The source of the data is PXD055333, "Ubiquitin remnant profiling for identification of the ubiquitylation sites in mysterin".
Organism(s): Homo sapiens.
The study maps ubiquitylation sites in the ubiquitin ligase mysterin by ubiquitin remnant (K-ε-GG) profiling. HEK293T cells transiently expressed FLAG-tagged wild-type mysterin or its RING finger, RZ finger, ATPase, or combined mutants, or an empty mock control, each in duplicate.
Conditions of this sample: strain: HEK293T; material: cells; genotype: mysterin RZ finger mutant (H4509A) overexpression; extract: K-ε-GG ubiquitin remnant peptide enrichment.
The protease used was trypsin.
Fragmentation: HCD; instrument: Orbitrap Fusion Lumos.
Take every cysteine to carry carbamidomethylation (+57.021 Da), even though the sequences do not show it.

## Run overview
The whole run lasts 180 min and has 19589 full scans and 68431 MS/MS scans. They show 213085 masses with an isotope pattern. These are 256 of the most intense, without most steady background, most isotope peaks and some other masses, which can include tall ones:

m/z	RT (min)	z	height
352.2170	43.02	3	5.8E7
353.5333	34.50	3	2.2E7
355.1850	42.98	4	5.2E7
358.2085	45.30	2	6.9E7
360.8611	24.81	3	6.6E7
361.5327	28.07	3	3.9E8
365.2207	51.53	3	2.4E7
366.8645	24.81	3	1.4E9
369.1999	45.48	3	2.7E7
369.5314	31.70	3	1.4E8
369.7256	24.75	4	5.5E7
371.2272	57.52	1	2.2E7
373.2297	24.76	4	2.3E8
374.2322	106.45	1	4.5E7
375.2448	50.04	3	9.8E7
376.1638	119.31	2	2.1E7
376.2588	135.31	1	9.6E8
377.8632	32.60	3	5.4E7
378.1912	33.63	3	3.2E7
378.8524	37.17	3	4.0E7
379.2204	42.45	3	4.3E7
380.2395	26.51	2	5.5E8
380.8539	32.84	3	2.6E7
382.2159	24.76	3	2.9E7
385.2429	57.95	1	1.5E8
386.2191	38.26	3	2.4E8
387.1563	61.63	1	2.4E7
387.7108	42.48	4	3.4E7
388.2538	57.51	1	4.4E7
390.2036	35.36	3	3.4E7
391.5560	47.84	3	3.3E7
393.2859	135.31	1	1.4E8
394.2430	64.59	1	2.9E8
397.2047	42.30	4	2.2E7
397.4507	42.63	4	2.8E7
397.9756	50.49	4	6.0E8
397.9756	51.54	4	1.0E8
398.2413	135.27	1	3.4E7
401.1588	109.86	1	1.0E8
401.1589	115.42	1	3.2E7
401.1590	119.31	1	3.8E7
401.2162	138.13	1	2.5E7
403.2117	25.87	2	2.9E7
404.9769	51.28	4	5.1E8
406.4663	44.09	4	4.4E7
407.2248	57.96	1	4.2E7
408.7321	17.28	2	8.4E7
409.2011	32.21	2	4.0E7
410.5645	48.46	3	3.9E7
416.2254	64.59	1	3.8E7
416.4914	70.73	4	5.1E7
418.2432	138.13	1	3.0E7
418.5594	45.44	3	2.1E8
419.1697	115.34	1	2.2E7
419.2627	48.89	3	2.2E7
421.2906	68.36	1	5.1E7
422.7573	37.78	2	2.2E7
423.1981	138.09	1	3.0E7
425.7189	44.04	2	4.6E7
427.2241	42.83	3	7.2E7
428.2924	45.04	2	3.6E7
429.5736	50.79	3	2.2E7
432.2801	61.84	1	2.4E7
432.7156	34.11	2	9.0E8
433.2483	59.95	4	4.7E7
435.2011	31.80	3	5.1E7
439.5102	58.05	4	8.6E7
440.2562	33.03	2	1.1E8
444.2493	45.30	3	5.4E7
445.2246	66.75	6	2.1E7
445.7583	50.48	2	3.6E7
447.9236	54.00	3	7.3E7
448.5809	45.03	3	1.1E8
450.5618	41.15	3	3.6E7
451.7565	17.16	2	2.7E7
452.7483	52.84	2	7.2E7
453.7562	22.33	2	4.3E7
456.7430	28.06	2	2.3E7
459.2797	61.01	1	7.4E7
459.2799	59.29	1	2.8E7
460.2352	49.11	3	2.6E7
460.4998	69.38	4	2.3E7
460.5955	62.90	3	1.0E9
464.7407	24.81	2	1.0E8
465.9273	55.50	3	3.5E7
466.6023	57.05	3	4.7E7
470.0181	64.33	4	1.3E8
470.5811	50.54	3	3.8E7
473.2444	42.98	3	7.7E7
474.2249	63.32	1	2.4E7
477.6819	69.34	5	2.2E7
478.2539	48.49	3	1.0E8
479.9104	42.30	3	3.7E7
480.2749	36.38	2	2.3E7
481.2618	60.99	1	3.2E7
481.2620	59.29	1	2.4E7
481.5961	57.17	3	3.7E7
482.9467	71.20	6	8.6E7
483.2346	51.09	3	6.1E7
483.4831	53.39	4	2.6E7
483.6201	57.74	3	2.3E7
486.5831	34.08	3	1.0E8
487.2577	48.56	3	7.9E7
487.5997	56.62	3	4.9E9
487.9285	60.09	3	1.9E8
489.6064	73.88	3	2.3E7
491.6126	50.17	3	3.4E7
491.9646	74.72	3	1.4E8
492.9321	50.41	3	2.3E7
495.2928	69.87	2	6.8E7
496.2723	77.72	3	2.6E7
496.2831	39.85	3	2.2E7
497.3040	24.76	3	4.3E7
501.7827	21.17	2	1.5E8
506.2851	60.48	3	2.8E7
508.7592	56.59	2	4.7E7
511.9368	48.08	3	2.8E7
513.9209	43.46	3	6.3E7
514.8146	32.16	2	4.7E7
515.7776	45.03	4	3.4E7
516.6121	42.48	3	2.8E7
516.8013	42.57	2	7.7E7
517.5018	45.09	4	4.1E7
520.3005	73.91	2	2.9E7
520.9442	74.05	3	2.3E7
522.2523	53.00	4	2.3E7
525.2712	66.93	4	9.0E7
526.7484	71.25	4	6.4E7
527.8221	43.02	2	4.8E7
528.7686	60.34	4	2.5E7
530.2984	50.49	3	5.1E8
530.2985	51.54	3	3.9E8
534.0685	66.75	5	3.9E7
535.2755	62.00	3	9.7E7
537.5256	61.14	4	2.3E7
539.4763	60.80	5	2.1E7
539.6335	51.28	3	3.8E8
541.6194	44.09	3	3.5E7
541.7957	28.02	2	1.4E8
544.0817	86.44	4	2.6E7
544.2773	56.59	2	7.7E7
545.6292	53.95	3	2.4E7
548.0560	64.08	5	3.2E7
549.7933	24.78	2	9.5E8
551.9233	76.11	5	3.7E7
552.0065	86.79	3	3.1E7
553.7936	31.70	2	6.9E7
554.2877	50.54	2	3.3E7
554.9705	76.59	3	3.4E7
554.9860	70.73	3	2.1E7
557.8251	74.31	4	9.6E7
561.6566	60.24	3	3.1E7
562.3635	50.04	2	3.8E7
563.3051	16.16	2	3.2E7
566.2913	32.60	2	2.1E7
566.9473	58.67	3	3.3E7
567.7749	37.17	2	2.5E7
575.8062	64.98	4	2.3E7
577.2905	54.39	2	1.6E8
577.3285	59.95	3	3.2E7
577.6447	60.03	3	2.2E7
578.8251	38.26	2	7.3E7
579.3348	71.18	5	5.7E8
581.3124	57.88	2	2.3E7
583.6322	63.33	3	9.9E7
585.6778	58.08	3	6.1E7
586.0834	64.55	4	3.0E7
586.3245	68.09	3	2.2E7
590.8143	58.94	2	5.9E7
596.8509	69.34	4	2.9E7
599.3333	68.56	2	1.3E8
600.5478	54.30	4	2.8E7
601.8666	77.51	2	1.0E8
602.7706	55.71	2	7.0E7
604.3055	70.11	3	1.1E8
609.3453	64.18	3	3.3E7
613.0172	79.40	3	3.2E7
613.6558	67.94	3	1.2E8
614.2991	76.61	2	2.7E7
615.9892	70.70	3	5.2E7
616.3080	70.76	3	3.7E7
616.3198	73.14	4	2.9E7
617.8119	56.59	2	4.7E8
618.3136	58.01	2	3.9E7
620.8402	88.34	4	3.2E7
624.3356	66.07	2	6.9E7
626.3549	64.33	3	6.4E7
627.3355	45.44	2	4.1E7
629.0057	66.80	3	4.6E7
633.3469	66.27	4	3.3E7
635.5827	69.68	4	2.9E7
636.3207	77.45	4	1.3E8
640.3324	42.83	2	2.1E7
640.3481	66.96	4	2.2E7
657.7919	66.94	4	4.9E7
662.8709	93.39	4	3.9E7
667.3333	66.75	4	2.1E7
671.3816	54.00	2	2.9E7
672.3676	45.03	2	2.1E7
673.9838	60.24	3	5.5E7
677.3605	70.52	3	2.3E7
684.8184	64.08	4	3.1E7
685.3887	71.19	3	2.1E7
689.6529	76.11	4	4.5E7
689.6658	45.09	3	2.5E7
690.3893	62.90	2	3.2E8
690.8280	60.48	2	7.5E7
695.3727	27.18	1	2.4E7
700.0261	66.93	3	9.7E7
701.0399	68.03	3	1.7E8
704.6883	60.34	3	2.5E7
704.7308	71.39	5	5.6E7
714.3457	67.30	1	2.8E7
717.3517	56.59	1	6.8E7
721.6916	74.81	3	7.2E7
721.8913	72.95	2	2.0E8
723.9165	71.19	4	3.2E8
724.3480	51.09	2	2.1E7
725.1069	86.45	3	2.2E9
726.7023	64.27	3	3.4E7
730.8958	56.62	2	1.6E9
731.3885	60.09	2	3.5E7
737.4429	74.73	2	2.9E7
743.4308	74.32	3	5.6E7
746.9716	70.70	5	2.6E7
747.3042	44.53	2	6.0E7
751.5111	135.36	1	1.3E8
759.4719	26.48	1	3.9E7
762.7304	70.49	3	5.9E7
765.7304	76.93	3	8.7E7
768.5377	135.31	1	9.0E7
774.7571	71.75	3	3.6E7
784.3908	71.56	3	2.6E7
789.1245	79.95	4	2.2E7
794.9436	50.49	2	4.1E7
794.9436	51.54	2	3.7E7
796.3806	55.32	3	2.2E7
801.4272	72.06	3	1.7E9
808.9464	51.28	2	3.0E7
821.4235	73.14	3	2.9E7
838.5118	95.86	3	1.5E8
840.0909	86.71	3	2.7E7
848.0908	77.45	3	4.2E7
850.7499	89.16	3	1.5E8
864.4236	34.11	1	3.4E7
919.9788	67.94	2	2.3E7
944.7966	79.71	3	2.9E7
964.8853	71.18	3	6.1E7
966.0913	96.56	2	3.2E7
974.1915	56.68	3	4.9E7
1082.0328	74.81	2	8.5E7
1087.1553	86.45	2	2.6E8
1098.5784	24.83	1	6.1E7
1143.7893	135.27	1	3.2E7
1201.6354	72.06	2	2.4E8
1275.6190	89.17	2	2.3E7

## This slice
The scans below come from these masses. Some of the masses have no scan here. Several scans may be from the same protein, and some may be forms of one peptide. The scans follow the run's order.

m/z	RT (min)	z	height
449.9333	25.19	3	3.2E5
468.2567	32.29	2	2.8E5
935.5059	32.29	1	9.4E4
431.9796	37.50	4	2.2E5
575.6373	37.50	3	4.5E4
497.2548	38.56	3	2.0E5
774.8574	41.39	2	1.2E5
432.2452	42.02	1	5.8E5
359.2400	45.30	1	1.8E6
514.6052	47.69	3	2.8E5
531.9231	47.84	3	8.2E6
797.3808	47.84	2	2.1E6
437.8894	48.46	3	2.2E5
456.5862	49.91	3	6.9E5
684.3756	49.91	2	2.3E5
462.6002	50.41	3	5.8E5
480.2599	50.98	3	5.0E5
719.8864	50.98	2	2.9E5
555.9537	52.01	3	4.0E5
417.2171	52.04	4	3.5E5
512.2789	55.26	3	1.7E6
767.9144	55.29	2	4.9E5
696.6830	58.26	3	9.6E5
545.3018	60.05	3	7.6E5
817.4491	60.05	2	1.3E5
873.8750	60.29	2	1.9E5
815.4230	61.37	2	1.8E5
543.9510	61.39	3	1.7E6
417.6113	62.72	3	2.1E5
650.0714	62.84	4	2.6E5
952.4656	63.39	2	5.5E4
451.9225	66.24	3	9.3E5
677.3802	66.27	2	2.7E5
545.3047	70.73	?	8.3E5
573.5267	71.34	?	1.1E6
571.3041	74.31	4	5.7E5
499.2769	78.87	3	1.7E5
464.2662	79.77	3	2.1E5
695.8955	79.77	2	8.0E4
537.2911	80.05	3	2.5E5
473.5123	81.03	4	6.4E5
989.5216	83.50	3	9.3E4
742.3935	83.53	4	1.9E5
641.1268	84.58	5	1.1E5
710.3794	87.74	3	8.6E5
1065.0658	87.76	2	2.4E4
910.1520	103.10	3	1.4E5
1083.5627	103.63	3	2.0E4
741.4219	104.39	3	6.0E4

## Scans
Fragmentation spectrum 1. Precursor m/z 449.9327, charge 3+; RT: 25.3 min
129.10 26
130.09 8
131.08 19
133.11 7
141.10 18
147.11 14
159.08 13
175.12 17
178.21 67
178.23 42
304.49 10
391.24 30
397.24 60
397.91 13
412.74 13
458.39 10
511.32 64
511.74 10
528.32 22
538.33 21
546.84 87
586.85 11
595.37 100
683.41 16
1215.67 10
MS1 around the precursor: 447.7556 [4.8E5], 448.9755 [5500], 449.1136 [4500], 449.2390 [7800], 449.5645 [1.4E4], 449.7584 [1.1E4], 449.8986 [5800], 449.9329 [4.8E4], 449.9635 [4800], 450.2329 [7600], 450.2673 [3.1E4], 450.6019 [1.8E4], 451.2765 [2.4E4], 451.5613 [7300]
ID: not identified

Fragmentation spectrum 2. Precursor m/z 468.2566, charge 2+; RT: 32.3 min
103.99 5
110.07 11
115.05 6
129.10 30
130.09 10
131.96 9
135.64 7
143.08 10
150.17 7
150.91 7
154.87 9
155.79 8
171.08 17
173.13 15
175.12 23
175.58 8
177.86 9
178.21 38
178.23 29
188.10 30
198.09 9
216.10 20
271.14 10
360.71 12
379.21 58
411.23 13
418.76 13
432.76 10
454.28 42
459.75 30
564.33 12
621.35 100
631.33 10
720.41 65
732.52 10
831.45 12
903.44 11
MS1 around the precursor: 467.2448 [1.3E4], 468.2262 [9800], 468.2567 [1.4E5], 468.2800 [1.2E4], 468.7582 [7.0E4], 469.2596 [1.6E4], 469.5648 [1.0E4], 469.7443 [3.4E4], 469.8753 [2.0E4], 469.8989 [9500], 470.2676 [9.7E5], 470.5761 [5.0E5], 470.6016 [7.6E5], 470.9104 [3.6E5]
ID: NTVK(gg)GFR 0.99
Protein: Signal transducer and activator of transcription 1-alpha/beta (STAT1, P42224)
Peak labels: 175.12 is y1+, 188.10 is a2+, 198.09 is b2-H2O+, 216.10 is b2+, 360.71 is y5++, 379.21 is y3+, 411.23 is y6++, 459.75 is p-NH3++, 621.35 is y4+, 720.41 is y5+

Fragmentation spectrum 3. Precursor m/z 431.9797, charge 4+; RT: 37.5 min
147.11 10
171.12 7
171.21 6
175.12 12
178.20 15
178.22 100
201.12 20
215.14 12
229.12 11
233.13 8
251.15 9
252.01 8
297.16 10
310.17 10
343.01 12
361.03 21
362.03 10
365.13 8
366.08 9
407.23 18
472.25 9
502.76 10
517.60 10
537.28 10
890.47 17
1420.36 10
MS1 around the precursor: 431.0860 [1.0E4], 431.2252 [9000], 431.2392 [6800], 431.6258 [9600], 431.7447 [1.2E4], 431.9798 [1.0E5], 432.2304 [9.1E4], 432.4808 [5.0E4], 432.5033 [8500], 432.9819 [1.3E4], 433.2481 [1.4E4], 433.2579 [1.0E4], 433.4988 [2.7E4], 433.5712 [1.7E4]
ID: VELHK(gg)NPEKEPYK 0.90; VELHKNPEK(gg)EPYK 0.10
The peaks do not settle the modification site.
Protein: KIF-binding protein (KIFBP, Q96EK5)
Peak labels for the first candidate: 147.11 is y1+, 201.12 is a2+, 229.12 is b2+, 310.17 is y2+, 407.23 is y3+, 502.76 is y8++, 890.47 is y7+

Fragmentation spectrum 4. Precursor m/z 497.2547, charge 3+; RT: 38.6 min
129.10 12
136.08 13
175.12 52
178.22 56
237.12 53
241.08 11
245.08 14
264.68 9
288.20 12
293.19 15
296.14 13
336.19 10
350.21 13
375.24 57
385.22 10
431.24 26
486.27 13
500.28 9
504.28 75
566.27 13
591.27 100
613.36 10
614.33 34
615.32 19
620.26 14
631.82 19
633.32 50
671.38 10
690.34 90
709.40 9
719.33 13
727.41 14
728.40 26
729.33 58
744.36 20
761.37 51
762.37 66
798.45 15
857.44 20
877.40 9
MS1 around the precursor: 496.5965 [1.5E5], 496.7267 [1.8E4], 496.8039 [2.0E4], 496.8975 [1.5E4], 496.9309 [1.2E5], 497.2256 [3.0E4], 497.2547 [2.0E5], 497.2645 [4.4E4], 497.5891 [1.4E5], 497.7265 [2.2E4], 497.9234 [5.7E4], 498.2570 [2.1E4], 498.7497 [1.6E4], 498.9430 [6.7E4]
ID: KK(gg)ELDEEESIR 0.65; K(gg)KELDEEESIR 0.30
The peaks do not settle the modification site.
Protein: KIF-binding protein (KIFBP, Q96EK5)
Peak labels for the first candidate: 175.12 is y1+, 288.20 is y2+, 375.24 is y3+, 486.27 is y4-H2O+, 500.28 is b3+, 504.28 is y4+, 613.36 is b4+, 615.32 is y5-H2O+, 633.32 is y5+, 728.40 is b5+, 744.36 is y6-H2O+, 762.37 is y6+, 857.44 is b6+, 877.40 is y7+

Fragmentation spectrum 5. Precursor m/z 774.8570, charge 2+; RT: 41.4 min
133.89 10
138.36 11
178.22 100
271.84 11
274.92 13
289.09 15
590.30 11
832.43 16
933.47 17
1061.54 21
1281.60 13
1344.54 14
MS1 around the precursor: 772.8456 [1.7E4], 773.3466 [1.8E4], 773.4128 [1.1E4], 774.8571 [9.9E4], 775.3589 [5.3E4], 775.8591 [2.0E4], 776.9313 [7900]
ID: (ac)-MDAQQTK(gg)TNEAR 0.90
Protein: Isoform 2 of NEDD8-activating enzyme E1 regulatory subunit (NAE1, Q13564-2)
Peak labels: 289.09 is b2+, 832.43 is y6+, 933.47 is y7+, 1061.54 is y8+

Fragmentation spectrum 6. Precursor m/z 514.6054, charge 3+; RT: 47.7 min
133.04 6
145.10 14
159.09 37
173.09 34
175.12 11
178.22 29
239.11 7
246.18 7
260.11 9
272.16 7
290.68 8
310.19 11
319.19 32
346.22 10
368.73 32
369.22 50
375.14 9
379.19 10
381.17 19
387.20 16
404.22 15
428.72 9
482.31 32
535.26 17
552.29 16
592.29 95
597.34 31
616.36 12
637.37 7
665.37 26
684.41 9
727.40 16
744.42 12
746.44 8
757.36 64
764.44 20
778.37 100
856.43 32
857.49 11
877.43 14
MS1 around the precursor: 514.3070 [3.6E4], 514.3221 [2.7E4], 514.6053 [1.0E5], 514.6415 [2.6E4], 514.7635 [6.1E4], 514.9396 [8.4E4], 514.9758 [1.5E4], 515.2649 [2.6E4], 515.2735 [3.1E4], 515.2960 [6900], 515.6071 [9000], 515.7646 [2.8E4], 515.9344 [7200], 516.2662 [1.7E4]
ID: HTK(gg)AIVWGMQTR 0.99
Protein: ATP-citrate synthase (ACLY, P53396)
Peak labels: 159.09 is immonium W, 175.12 is y1+, 239.11 is b2+, 260.11 is internal MQ, 381.17 is y6-NH3++, 387.20 is y3-NH3+, 404.22 is y3+, 535.26 is y4+, 552.29 is b4+, 592.29 is y5+, 637.37 is a5+, 665.37 is b5+, 746.44 is b6-H2O+, 764.44 is b6+, 778.37 is y6+, 877.43 is y7+
Probable second peptide in the scan: TAVCDIPPR, charge 2, m/z 514.76; its peaks: 173.09 is b2+, 272.16 is b3+, 369.22 is y3+, 482.31 is y4+, 597.34 is y5+, 757.36 is y6+, 856.43 is y7+

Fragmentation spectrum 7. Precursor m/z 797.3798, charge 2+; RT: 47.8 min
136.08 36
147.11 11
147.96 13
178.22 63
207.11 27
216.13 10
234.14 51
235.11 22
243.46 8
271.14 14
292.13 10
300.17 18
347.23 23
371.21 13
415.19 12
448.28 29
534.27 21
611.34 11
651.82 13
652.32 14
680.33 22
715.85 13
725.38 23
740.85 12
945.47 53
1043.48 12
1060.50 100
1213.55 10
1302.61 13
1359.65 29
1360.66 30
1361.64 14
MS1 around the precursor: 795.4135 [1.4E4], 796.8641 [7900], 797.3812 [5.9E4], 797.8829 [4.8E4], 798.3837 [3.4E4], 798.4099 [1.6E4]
ID: YAGK(gg)DGYNYTLSK 0.99
Protein: Protein S100-A11 (S100A11, P31949)
Peak labels: 136.08 is immonium Y, 147.11 is y1+, 207.11 is a2+, 216.13 is y2-H2O+, 234.14 is y2+, 235.11 is b2+, 292.13 is b3+, 347.23 is y3+, 371.21 is internal AGK(gg), 415.19 is internal GK(gg)D, 448.28 is y4+, 534.27 is b4+, 611.34 is y5+, 651.82 is y10++, 652.32 is y10++ isotope, 680.33 is y11++, 715.85 is y12++, 725.38 is y6+, 945.47 is y8+, 1043.48 is y9-NH3+, 1060.50 is y9+, 1359.65 is y11+, 1360.66 is y11+ isotope

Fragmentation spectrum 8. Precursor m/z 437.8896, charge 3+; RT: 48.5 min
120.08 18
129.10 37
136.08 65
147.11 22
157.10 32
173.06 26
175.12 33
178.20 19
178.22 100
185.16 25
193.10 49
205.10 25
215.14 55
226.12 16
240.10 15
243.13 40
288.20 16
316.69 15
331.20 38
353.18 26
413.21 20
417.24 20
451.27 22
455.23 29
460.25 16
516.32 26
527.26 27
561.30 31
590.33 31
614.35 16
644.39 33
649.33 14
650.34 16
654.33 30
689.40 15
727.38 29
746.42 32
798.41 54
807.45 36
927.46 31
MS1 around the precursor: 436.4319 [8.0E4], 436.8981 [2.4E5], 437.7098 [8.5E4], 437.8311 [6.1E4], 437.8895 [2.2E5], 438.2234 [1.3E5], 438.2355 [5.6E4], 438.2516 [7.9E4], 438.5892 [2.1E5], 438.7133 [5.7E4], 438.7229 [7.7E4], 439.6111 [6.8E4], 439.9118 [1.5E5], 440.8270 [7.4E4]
ID: DGVIEASINHEK 0.99
Protein: 26S proteasome non-ATPase regulatory subunit 3 (PSMD3, O43242)
Peak labels: 129.10 is y1-H2O+, 147.11 is y1+, 173.06 is b2+, 413.21 is y3+, 455.23 is y8-H2O++, 527.26 is y4+, 561.30 is y10-H2O++, 727.38 is y6+, 798.41 is y7+, 927.46 is y8+

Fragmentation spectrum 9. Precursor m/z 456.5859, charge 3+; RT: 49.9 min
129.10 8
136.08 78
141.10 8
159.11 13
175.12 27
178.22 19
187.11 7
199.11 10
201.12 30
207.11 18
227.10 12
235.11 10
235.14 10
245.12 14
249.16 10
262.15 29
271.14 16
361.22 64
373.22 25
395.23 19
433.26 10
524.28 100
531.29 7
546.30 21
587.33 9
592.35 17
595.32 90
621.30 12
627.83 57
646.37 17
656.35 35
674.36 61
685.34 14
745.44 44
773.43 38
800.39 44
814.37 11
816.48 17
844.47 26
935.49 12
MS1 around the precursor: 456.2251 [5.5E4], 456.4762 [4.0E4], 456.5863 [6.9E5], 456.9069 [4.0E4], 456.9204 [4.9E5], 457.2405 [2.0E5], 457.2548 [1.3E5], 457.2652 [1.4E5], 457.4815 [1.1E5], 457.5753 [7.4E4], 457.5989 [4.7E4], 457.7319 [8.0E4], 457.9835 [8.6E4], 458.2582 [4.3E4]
ID: LYRPGSVAYVSR 0.99
Protein: ATP-citrate synthase (ACLY, P53396)
Peak labels: 136.08 is immonium Y, 159.11 is internal SV-CO, 175.12 is y1+, 187.11 is internal SV, 207.11 is internal AY-CO, 235.11 is internal AY, 245.12 is y2-NH3+, 249.16 is a2+, 262.15 is y2+, 361.22 is y3+, 433.26 is b3+, 524.28 is y4+, 546.30 is y10++, 587.33 is b5+, 595.32 is y5+, 627.83 is y11++, 646.37 is a6+, 656.35 is b6-H2O+, 674.36 is b6+, 745.44 is a7+, 773.43 is b7+, 816.48 is a8+, 844.47 is b8+, 935.49 is y9+

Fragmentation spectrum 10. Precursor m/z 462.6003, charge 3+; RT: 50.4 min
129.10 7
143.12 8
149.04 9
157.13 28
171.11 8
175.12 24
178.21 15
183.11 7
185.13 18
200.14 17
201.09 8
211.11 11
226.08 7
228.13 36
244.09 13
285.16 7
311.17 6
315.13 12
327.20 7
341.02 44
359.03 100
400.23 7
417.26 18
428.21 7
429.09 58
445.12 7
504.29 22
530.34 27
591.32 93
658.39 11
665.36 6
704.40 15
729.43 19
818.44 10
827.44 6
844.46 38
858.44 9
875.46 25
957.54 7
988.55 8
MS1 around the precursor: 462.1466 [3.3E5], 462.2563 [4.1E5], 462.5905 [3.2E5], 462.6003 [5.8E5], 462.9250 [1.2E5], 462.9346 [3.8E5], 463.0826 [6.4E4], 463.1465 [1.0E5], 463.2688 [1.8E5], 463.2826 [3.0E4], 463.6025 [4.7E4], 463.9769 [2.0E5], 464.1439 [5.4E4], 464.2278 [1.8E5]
ID: VQVALGNISSK(gg)R 0.99
Protein: Dynactin subunit 3 (DCTN3, O75935)
Peak labels: 175.12 is y1+, 200.14 is a2+, 211.11 is b2-NH3+, 228.13 is b2+, 285.16 is internal LGN, 327.20 is b3+, 400.23 is y2-NH3+, 417.26 is y2+, 504.29 is y3+, 591.32 is y4+, 665.36 is b7-NH3+, 704.40 is y5+, 818.44 is y6+, 858.44 is y7-NH3+, 875.46 is y7+, 988.55 is y8+

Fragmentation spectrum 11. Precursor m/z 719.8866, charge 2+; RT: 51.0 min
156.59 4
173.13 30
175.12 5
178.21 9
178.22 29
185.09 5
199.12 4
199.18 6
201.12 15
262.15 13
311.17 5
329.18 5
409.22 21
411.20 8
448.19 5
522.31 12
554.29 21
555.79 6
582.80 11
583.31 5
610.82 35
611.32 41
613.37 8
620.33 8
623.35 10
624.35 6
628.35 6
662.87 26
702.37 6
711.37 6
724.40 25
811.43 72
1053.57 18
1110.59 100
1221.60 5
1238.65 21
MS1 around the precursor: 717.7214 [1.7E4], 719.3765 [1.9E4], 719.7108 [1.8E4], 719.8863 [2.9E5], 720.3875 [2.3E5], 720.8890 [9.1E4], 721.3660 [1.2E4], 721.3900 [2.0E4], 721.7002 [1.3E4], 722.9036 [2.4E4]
ID: SLQGK(gg)STTLFSR 0.99
Protein: ATP-citrate synthase (ACLY, P53396)
Peak labels: 173.13 is a2+, 175.12 is y1+, 201.12 is b2+, 262.15 is y2+, 311.17 is b3-H2O+, 329.18 is b3+, 409.22 is y3+, 522.31 is y4+, 555.79 is y9++, 610.82 is y10-H2O++, 611.32 is b5-NH3+, 623.35 is y5+, 628.35 is b5+, 711.37 is p-NH3++, 724.40 is y6+, 811.43 is y7+, 1053.57 is y8+, 1110.59 is y9+, 1238.65 is y10+

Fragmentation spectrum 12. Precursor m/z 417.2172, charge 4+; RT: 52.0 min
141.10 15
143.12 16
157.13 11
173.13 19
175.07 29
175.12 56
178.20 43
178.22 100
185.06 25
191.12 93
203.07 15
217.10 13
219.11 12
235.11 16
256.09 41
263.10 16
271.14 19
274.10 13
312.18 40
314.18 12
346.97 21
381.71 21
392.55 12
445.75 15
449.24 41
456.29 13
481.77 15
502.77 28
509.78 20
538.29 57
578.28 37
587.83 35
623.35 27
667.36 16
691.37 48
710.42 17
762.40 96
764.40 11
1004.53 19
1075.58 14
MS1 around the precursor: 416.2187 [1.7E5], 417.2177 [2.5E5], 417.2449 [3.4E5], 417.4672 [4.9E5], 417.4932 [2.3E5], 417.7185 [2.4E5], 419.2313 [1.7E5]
ID: AFDSAVAK(gg)ALEHHR 0.99
Protein: MICOS complex subunit MIC60 (IMMT, Q16891)
Peak labels: 175.07 is internal DS-CO, 175.12 is y1+, 185.06 is internal DS-H2O, 191.12 is a2+, 203.07 is internal DS, 219.11 is b2+, 235.11 is internal FD-CO, 256.09 is internal DSA-H2O, 263.10 is internal FD, 274.10 is internal DSA, 312.18 is y2+, 314.18 is internal AK(gg), 381.71 is y6++, 449.24 is y3+, 502.77 is y7++, 538.29 is y8++, 578.28 is y4+, 587.83 is y9++, 623.35 is y10++, 691.37 is y5+, 762.40 is y6+, 1004.53 is y7+, 1075.58 is y8+

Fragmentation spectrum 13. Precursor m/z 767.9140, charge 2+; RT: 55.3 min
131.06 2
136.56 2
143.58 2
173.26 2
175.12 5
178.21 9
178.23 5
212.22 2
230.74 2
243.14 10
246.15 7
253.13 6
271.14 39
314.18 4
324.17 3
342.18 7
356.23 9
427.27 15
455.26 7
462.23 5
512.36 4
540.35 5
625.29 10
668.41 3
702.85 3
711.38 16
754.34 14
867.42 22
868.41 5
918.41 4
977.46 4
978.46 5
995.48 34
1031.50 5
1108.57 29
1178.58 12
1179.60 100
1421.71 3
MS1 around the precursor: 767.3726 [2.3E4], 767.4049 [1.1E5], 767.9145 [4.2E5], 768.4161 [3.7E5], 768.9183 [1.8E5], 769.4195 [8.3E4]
ID: IK(gg)AIQLEYSEAR 0.99
Protein: 26S proteasome non-ATPase regulatory subunit 3 (PSMD3, O43242)
Peak labels: 175.12 is y1+, 246.15 is y2+, 314.18 is internal K(gg)A, 356.23 is b2+, 427.27 is b3+, 462.23 is y4+, 512.36 is a4+, 540.35 is b4+, 625.29 is y5+, 668.41 is b5+, 702.85 is y11-NH3++, 711.38 is y11++, 754.34 is y6+, 867.42 is y7+, 977.46 is y8-H2O+, 978.46 is y8-NH3+, 995.48 is y8+, 1108.57 is y9+, 1179.60 is y10+

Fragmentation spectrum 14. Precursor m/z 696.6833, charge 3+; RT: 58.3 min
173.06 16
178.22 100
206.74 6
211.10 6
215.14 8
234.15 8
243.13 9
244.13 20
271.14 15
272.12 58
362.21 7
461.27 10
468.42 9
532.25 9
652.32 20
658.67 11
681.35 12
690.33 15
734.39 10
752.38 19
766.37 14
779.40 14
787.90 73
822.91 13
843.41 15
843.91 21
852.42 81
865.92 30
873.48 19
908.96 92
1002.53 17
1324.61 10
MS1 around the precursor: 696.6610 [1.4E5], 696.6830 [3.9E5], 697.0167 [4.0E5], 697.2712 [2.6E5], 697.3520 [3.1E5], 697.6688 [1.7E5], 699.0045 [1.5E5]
ID: DGVIEASINHEK(gg)GYVQSK 0.99
Protein: 26S proteasome non-ATPase regulatory subunit 3 (PSMD3, O43242)
Peak labels: 173.06 is b2+, 215.14 is internal IE-CO, 234.15 is y2+, 243.13 is internal IE, 244.13 is a3+, 272.12 is b3+, 362.21 is y3+, 461.27 is y4+, 652.32 is y10++, 681.35 is y6+, 752.38 is y12++, 779.40 is y13-NH3++, 787.90 is y13++, 843.41 is y14-H2O++, 843.91 is y14-NH3++, 852.42 is y14++, 908.96 is y15++

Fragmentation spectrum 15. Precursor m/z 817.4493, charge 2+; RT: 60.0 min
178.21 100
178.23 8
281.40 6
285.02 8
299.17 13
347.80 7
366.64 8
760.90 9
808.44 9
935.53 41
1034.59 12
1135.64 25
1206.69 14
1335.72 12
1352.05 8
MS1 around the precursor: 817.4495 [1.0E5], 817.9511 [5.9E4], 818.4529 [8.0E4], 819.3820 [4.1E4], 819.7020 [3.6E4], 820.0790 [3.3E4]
ID: LGQEATVGK(gg)ATGFLK 0.85
Protein: ATP-citrate synthase (ACLY, P53396)
Peak labels: 299.17 is b3+, 760.90 is y14++, 808.44 is p-H2O++, 935.53 is y8+, 1034.59 is y9+, 1135.64 is y10+, 1206.69 is y11+, 1335.72 is y12+

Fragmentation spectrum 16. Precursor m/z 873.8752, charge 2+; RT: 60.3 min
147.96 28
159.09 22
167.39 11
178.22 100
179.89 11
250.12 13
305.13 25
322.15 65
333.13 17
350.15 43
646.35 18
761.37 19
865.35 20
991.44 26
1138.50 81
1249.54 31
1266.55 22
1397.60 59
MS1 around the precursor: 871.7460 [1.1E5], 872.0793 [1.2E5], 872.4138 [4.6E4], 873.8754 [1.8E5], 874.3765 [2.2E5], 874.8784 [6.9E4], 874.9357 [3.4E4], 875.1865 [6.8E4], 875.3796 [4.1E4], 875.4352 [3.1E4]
ID: WYMQFDDDEK(gg)QK 0.85; WYMQFDDDEKQK(gg) 0.15
The peaks do not settle the modification site.
Protein: AP-2 complex subunit sigma (AP2S1, P53680)
Peak labels for the first candidate: 159.09 is immonium W, 322.15 is a2+, 350.15 is b2+, 646.35 is y4+, 761.37 is y5+, 865.35 is p-NH3++, 991.44 is y7+, 1138.50 is y8+, 1249.54 is y9-NH3+, 1266.55 is y9+, 1397.60 is y10+

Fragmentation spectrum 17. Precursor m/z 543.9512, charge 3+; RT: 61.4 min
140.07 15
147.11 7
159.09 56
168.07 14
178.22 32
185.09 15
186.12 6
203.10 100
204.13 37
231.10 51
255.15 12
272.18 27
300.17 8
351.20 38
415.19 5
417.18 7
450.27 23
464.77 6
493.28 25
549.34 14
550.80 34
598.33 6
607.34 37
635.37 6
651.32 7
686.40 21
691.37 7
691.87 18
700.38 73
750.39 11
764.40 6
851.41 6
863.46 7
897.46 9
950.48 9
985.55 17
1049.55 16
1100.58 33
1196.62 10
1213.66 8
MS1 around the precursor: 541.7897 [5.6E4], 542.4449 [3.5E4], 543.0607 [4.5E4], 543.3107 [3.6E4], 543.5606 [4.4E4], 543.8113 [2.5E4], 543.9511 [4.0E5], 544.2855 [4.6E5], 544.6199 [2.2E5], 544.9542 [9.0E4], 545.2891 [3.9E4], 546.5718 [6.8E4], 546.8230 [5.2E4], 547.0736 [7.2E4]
ID: TEWLDGK(gg)HVVFGK 0.99
Protein: Peptidyl-prolyl cis-trans isomerase A (PPIA, P62937)
Peak labels: 147.11 is y1+, 159.09 is immonium W, 186.12 is y2-H2O+, 203.10 is a2+, 204.13 is y2+, 231.10 is b2+, 272.18 is internal WL-CO, 300.17 is internal WL, 351.20 is y3+, 415.19 is internal DGK(gg), 417.18 is b3+, 450.27 is y4+, 464.77 is y7++, 493.28 is y8++, 549.34 is y5+, 550.80 is y9++, 598.33 is y10-H2O++, 607.34 is y10++, 686.40 is y6+, 691.37 is y11-H2O++, 691.87 is y11-NH3++, 700.38 is y11++, 985.55 is y8+, 1100.58 is y9+, 1213.66 is y10+

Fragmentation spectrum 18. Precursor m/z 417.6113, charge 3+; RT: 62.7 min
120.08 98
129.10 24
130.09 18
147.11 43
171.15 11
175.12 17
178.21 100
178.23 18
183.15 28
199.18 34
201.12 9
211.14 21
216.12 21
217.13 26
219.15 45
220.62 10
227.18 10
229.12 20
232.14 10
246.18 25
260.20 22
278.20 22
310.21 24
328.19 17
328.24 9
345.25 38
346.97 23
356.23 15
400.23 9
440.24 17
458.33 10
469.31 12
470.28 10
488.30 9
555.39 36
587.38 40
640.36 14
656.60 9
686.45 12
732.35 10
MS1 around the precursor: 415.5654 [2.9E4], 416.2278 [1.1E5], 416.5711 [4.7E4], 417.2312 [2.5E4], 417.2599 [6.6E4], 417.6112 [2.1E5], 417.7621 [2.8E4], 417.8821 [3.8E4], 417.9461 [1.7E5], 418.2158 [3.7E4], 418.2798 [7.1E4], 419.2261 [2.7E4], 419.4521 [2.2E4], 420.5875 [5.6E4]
ID: LIK(gg)LNPIVVK 0.99
Protein: Symplekin (SYMPK, Q92797)
Peak labels: 129.10 is y1-H2O+, 130.09 is y1-NH3+, 147.11 is y1+, 199.18 is a2+, 227.18 is b2+, 246.18 is y2+, 278.20 is y5++, 310.21 is internal PIV, 345.25 is y3+, 458.33 is y4+, 469.31 is b3+, 555.39 is y5+

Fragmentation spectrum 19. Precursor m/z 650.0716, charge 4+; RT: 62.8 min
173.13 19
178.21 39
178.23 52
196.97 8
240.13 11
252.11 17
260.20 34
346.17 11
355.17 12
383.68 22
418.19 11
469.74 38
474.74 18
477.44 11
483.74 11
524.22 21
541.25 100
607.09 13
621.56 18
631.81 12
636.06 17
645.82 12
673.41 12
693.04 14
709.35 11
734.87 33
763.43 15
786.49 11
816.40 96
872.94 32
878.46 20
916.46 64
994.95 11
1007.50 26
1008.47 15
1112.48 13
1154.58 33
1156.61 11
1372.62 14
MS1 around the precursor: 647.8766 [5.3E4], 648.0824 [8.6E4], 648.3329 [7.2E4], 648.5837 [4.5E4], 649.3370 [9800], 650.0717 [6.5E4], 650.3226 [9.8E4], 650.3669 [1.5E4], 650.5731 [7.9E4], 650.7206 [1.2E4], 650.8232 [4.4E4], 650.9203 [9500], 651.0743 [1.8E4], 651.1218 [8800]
ID: HNGTGGK(gg)SIYGEKFEDENFILK 0.99
Protein: Peptidyl-prolyl cis-trans isomerase A (PPIA, P62937)
Peak labels: 252.11 is b2+, 260.20 is y2+, 383.68 is b7++, 418.19 is b8-H2O++, 474.74 is b9-H2O++, 483.74 is b9++, 524.22 is b6+, 645.82 is p-NH3++++, 734.87 is y12++, 763.43 is y6+, 816.40 is y13++, 872.94 is y14++, 878.46 is y7+, 916.46 is y15++, 1007.50 is y8+, 1154.58 is y9+

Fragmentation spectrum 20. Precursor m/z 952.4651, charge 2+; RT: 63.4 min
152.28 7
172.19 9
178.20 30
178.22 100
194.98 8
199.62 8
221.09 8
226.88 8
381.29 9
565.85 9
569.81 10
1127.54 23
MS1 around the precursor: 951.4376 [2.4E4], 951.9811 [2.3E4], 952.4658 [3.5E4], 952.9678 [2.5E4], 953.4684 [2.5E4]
ID: GYVQSK(gg)EMIDIYSTR 0.60
Protein: 26S proteasome non-ATPase regulatory subunit 3 (PSMD3, O43242), if the peptide is right
Peak labels: 221.09 is b2+, 1127.54 is y9+

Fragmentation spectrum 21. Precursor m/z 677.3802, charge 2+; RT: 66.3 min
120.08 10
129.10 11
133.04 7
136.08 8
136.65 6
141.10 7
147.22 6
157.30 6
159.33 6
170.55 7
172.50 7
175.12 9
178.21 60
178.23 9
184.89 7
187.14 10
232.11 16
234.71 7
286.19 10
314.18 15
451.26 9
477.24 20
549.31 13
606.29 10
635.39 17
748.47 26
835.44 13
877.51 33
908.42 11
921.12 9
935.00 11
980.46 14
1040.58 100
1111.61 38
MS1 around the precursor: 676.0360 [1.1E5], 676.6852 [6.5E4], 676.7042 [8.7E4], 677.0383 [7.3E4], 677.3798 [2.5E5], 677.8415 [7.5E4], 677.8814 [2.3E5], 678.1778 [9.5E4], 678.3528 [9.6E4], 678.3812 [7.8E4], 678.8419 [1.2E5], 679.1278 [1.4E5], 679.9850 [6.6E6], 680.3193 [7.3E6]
ID: K(gg)AYELALYLR 0.99
Protein: Isoform IIb of Profilin-2 (PFN2, P35080-2)
Peak labels: 136.08 is immonium Y, 175.12 is y1+, 286.19 is a2+, 314.18 is b2+, 451.26 is y3+, 477.24 is b3+, 606.29 is b4+, 635.39 is y5+, 748.47 is y6+, 877.51 is y7+, 1040.58 is y8+, 1111.61 is y9+

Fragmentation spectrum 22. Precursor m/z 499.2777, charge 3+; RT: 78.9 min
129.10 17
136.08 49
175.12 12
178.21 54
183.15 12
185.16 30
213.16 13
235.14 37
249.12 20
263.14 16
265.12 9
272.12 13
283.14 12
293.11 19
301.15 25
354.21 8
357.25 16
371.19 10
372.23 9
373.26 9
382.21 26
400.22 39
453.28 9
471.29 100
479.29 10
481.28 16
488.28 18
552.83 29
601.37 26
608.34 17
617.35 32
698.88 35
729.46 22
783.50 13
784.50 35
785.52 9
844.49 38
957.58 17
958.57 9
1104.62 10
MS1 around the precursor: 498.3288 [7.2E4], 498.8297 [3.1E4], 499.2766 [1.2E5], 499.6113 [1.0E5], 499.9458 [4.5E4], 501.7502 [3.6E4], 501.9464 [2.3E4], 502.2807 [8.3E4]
ID: VYEFLDKLDVVR 0.99
Protein: 26S proteasome non-ATPase regulatory subunit 3 (PSMD3, O43242)
Peak labels: 136.08 is immonium Y, 175.12 is y1+, 235.14 is a2+, 263.14 is b2+, 265.12 is internal YE-CO, 293.11 is internal YE, 373.26 is y3+, 479.29 is y8++, 488.28 is y4+, 552.83 is y9++, 601.37 is y5+, 608.34 is y10-H2O++, 617.35 is y10++, 698.88 is y11++, 729.46 is y6+, 844.49 is y7+, 957.58 is y8+

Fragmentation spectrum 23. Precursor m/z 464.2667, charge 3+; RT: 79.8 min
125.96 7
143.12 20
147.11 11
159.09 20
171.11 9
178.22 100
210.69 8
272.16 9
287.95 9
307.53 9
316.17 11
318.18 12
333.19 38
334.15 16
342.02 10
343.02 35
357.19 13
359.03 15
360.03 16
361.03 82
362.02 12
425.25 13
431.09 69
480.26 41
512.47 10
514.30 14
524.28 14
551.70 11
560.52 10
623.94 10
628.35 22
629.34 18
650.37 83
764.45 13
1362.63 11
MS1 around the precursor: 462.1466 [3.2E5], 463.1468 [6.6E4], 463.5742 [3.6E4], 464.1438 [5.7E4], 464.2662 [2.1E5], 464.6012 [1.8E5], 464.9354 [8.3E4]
ID: NK(gg)TGLLGIFWK 0.99
Protein: Protein kish-A (TMEM167A, Q8TBQ9)
Peak labels: 147.11 is y1+, 159.09 is immonium W, 316.17 is y2-NH3+, 318.18 is internal GIF, 333.19 is y2+, 357.19 is b2+, 480.26 is y3+, 514.30 is internal K(gg)TGL, 628.35 is b5+, 650.37 is y5+

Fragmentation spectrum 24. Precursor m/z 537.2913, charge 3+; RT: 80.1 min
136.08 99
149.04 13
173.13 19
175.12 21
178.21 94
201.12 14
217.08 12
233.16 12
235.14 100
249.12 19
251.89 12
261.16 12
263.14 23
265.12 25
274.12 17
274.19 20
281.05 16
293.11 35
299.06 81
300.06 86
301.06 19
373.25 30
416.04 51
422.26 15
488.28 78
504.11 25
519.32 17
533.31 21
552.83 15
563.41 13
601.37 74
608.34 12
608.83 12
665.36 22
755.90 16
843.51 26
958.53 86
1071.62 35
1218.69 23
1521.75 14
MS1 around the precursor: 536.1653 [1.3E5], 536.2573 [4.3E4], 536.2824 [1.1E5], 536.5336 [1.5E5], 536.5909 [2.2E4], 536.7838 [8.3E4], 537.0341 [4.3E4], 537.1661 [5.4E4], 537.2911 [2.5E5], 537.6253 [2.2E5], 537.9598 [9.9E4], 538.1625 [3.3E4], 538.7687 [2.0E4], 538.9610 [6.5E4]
Against scan 22, this peptide measures about 114.04 Da heavier. Recurring here: scan 22's b2+, y1+, y3+, y4+ and y5+. Moved by the same mass, divided by the ion's charge: that scan's y6+ to 843.51, y7+ to 958.53, y8+ to 1071.62, y11++ to 755.90.
ID: VYEFLDK(gg)LDVVR 0.99
Protein: 26S proteasome non-ATPase regulatory subunit 3 (PSMD3, O43242)
Peak labels: 136.08 is immonium Y, 175.12 is y1+, 233.16 is internal FL-CO, 235.14 is a2+, 261.16 is internal FL, 263.14 is b2+, 265.12 is internal YE-CO, 274.19 is y2+, 293.11 is internal YE, 373.25 is y3+, 422.26 is y6++, 488.28 is y4+, 601.37 is y5+, 665.36 is y10-H2O++, 755.90 is y11++, 843.51 is y6+, 958.53 is y7+, 1071.62 is y8+, 1218.69 is y9+

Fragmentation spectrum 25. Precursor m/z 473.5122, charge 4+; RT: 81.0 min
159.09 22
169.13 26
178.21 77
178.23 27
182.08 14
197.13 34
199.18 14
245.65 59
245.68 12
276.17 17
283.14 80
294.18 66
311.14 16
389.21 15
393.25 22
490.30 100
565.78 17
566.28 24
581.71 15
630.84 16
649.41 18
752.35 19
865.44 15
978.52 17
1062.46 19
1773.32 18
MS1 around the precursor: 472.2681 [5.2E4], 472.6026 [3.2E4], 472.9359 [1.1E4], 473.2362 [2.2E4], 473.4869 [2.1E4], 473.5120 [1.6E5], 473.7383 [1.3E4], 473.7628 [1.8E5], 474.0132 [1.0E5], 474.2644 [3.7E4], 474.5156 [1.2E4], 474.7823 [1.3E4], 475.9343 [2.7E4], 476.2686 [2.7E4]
ID: FYWGHK(gg)EILIPVFK 0.90
Protein: ATP-citrate synthase (ACLY, P53396)
Peak labels: 159.09 is immonium W, 197.13 is y3++, 245.65 is y4++, 283.14 is a2+, 294.18 is y2+, 311.14 is b2+, 393.25 is y3+, 490.30 is y4+, 1062.46 is b7+

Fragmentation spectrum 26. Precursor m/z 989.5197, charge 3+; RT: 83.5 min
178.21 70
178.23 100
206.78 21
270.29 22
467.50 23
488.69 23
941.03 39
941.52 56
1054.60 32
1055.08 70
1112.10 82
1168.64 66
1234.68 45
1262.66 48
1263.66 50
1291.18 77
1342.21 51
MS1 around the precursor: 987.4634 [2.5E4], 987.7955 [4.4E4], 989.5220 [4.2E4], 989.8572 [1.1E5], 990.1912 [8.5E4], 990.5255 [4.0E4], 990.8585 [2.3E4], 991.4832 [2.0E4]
ID: IGNTGGMLDNILASK(gg)LYRPGSVAYVSR 0.60
Protein: ATP-citrate synthase (ACLY, P53396), if the peptide is right
Peak labels: 941.03 is y16++, 941.52 is y16++ isotope, 1054.60 is y18++, 1112.10 is y19++, 1168.64 is y20++, 1262.66 is y22++, 1291.18 is y23++

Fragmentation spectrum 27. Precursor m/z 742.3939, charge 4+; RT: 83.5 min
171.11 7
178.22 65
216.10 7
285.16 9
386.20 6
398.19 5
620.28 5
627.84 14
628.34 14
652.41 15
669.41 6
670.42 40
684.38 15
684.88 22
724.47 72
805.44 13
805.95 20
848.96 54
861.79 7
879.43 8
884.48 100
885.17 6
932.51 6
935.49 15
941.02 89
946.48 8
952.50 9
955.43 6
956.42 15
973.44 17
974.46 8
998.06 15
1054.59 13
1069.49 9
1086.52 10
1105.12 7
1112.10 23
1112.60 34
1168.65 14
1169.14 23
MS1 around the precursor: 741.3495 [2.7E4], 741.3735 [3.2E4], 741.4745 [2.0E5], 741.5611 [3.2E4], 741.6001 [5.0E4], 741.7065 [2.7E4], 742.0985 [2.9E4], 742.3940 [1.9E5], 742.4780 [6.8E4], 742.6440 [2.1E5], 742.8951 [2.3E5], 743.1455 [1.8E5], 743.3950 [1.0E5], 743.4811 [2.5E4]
ID: IGNTGGMLDNILASK(gg)LYRPGSVAYVSR 0.99
Protein: ATP-citrate synthase (ACLY, P53396)
Peak labels: 171.11 is b2+, 216.10 is internal NT, 285.16 is b3+, 386.20 is b4+, 627.84 is y11++, 628.34 is y11++ isotope, 684.38 is y12++, 684.88 is y12++ isotope, 805.44 is y13++, 805.95 is y13++ isotope, 848.96 is y14++, 884.48 is y15++, 932.51 is y16-NH3++, 935.49 is y9+, 941.02 is y16++, 955.43 is b10-H2O+, 956.42 is b10-NH3+, 973.44 is b10+, 1054.59 is y18++, 1069.49 is b11-NH3+, 1086.52 is b11+, 1112.10 is y19++, 1112.60 is y19++ isotope, 1168.65 is y20++, 1169.14 is y20++ isotope

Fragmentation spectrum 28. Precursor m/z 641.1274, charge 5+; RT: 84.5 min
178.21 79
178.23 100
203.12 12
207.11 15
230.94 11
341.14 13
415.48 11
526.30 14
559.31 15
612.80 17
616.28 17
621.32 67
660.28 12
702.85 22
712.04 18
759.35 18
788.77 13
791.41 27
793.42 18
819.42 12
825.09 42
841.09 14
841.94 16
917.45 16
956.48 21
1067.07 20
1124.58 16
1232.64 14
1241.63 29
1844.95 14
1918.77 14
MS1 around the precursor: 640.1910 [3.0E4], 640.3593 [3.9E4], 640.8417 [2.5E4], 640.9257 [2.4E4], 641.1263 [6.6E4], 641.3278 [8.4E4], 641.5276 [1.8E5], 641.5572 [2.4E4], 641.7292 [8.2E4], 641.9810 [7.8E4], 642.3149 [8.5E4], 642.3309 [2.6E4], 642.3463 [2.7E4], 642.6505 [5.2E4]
ID: VMAAENIPENPLK(gg)YLYPNIDKDHAFGK 0.90
Protein: Signal transducer and activator of transcription 1-alpha/beta (STAT1, P42224)
Peak labels: 203.12 is a2+, 341.14 is internal PEN, 559.31 is y5+, 612.80 is y11-NH3++, 616.28 is b6+, 621.32 is y11++, 702.85 is y12++, 793.42 is internal PENPLK(gg), 825.09 is y20+++, 917.45 is y8+, 1067.07 is y17++, 1241.63 is y11+

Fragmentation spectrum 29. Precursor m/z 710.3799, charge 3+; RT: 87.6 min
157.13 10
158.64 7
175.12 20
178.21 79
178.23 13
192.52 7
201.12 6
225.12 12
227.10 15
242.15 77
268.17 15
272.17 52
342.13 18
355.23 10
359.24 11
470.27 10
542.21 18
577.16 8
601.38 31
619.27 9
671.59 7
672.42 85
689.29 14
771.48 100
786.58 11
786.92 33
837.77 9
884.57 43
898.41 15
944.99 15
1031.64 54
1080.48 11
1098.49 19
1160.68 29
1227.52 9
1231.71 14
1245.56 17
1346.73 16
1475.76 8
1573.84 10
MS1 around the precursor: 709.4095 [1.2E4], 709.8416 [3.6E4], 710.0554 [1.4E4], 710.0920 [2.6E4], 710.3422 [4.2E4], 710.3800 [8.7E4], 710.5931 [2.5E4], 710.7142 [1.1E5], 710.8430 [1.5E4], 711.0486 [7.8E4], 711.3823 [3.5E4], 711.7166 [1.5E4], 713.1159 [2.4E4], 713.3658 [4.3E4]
ID: LQLDSPEDAEFIVAK(gg)AIR 0.99
Protein: 26S proteasome non-ATPase regulatory subunit 3 (PSMD3, O43242)
Peak labels: 175.12 is y1+, 225.12 is b2-NH3+, 227.10 is internal PE, 242.15 is b2+, 342.13 is internal PED, 355.23 is b3+, 359.24 is y3+, 542.21 is internal PEDAE, 601.38 is y4+, 672.42 is y5+, 771.48 is y6+, 786.92 is y13++, 884.57 is y7+, 898.41 is b8+, 1031.64 is y8+, 1080.48 is b10-H2O+, 1098.49 is b10+, 1160.68 is y9+, 1231.71 is y10+, 1245.56 is b11+, 1346.73 is y11+

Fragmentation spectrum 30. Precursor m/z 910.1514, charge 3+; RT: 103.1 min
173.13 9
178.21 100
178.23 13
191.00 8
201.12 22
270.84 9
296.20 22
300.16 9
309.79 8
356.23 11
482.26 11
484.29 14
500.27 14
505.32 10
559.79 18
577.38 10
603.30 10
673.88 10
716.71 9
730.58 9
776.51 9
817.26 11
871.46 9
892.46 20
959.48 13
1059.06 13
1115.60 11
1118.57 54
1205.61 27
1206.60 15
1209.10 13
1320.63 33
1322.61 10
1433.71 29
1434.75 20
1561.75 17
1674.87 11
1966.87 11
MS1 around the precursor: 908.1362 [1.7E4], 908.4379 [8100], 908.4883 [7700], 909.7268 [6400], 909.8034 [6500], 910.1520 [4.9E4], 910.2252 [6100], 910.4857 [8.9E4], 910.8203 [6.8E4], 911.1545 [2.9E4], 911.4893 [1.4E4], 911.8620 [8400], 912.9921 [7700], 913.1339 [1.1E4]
ID: ISLADIAQK(gg)LQLDSPEDAEFIVAK 0.90
Protein: 26S proteasome non-ATPase regulatory subunit 3 (PSMD3, O43242)
Peak labels: 173.13 is a2+, 201.12 is b2+, 296.20 is b3-H2O+, 300.16 is internal LAD, 356.23 is internal K(gg)L, 482.26 is b5-H2O+, 484.29 is internal QK(gg)L, 500.27 is b5+, 559.79 is y10++, 577.38 is y5+, 603.30 is y11++, 892.46 is y8+, 1118.57 is y10+, 1205.61 is y11+, 1206.60 is b21++, 1320.63 is y12+, 1433.71 is y13+, 1561.75 is y14+, 1674.87 is y15+

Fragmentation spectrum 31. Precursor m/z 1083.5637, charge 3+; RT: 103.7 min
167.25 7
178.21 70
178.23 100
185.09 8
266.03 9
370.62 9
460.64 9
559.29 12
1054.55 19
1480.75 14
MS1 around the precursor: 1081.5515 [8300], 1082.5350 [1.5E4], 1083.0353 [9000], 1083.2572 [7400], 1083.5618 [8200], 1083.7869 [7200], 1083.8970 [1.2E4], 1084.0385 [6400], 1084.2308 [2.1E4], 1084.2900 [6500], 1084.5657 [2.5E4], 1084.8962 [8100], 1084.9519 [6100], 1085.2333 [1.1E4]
ID: GLNVDQLNM(ox)LGEK(gg)LLGPNASPDGLIPWTR 0.60
Protein: Signal transducer and activator of transcription 1-alpha/beta (STAT1, P42224), if the peptide is right
Peak labels: 559.29 is y4+, 1054.55 is y9+, 1480.75 is y14+

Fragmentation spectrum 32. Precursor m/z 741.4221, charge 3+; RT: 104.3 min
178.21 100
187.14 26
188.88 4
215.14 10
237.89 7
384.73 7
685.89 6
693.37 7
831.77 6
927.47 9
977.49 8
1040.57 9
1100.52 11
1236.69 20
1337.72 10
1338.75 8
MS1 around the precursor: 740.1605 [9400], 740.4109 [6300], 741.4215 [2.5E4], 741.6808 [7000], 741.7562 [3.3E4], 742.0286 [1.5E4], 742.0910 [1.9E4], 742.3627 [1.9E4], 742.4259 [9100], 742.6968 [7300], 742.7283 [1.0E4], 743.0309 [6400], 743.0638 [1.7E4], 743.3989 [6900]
ID: TILALMK(gg)TPVLFDIYEIK 0.90
Protein: Annexin A11 (ANXA11, P50995)
Peak labels: 187.14 is a2+, 215.14 is b2+, 927.47 is y7+, 1040.57 is y8+, 1236.69 is y10+, 1337.72 is y11+

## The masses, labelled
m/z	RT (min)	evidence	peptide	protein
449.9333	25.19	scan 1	unknown	-
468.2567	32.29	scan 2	NTVK(gg)GFR	STAT1
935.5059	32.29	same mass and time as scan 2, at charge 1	NTVK(gg)GFR	STAT1
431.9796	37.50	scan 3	VELHK(gg)NPEKEPYK (site uncertain)	KIFBP
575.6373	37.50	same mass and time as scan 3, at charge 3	VELHK(gg)NPEKEPYK (site uncertain)	KIFBP
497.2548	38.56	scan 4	KK(gg)ELDEEESIR (site uncertain)	KIFBP
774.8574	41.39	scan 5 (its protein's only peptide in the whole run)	(ac)-MDAQQTK(gg)TNEAR	NAE1 (rests on one peptide)
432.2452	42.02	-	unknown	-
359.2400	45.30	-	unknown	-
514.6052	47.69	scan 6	HTK(gg)AIVWGMQTR	ACLY
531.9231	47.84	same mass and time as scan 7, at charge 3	YAGK(gg)DGYNYTLSK	S100A11
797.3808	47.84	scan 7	YAGK(gg)DGYNYTLSK	S100A11
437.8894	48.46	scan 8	DGVIEASINHEK	PSMD3
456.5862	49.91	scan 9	LYRPGSVAYVSR	ACLY
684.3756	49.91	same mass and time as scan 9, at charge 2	LYRPGSVAYVSR	ACLY
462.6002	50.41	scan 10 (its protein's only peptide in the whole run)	VQVALGNISSK(gg)R	DCTN3 (rests on one peptide)
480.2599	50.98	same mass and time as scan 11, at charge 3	SLQGK(gg)STTLFSR	ACLY
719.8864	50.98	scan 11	SLQGK(gg)STTLFSR	ACLY
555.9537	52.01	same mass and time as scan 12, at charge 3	AFDSAVAK(gg)ALEHHR	IMMT
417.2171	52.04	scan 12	AFDSAVAK(gg)ALEHHR	IMMT
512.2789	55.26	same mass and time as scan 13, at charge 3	IK(gg)AIQLEYSEAR	PSMD3
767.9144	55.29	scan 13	IK(gg)AIQLEYSEAR	PSMD3
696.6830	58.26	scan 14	DGVIEASINHEK(gg)GYVQSK	PSMD3
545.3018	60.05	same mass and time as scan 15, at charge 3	LGQEATVGK(gg)ATGFLK	ACLY
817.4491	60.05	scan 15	LGQEATVGK(gg)ATGFLK	ACLY
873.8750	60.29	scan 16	WYMQFDDDEK(gg)QK (site uncertain)	AP2S1
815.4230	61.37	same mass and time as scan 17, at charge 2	TEWLDGK(gg)HVVFGK	PPIA
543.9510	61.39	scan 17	TEWLDGK(gg)HVVFGK	PPIA
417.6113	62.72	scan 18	LIK(gg)LNPIVVK	SYMPK
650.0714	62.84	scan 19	HNGTGGK(gg)SIYGEKFEDENFILK	PPIA
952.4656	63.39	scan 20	GYVQSK(gg)EMIDIYSTR (uncertain)	PSMD3, if the peptide is right
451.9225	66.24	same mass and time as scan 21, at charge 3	K(gg)AYELALYLR	PFN2
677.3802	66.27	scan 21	K(gg)AYELALYLR	PFN2
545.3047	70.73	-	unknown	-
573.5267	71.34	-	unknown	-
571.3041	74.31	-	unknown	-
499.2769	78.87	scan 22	VYEFLDKLDVVR	PSMD3
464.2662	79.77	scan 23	NK(gg)TGLLGIFWK	TMEM167A
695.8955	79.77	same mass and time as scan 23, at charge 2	NK(gg)TGLLGIFWK	TMEM167A
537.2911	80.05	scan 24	VYEFLDK(gg)LDVVR	PSMD3
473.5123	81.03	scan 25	FYWGHK(gg)EILIPVFK	ACLY
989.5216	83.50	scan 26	IGNTGGMLDNILASK(gg)LYRPGSVAYVSR (uncertain)	ACLY, if the peptide is right
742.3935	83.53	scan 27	IGNTGGMLDNILASK(gg)LYRPGSVAYVSR	ACLY
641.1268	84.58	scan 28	VMAAENIPENPLK(gg)YLYPNIDKDHAFGK	STAT1
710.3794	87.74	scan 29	LQLDSPEDAEFIVAK(gg)AIR	PSMD3
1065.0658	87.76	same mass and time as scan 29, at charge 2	LQLDSPEDAEFIVAK(gg)AIR	PSMD3
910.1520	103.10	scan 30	ISLADIAQK(gg)LQLDSPEDAEFIVAK	PSMD3
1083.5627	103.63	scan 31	GLNVDQLNM(ox)LGEK(gg)LLGPNASPDGLIPWTR (uncertain)	STAT1, if the peptide is right
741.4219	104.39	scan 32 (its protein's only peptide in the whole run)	TILALMK(gg)TPVLFDIYEIK	ANXA11 (rests on one peptide)

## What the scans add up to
- Scans 2 and 28: 2 peptides of Signal transducer and activator of transcription 1-alpha/beta (STAT1, P42224). These scans cover residues 372-378 and 653-679 of its 750 residues. Scan 31 may belong here too.
- Scans 3 and 4: 2 peptides of KIF-binding protein (KIFBP, Q96EK5). These scans cover residues 22-34 and 349-359 of its 621 residues.
- Scans 6, 9, 11, 15, 25 and 27: 6 peptides of ATP-citrate synthase (ACLY, P53396). These scans cover residues 89-103, 484-507, 541-554 and 636-662 of its 1101 residues. Scan 26 may belong here too.
- Scans 8, 13, 14, 22, 24, 29 and 30: 6 peptides of 26S proteasome non-ATPase regulatory subunit 3 (PSMD3, O43242). These scans cover residues 217-228, 295-306 and 417-461 of its 534 residues. Scan 20 may belong here too.
- Scans 17 and 19: 2 peptides of Peptidyl-prolyl cis-trans isomerase A (PPIA, P62937). These scans cover residues 70-91 and 119-131 of its 165 residues.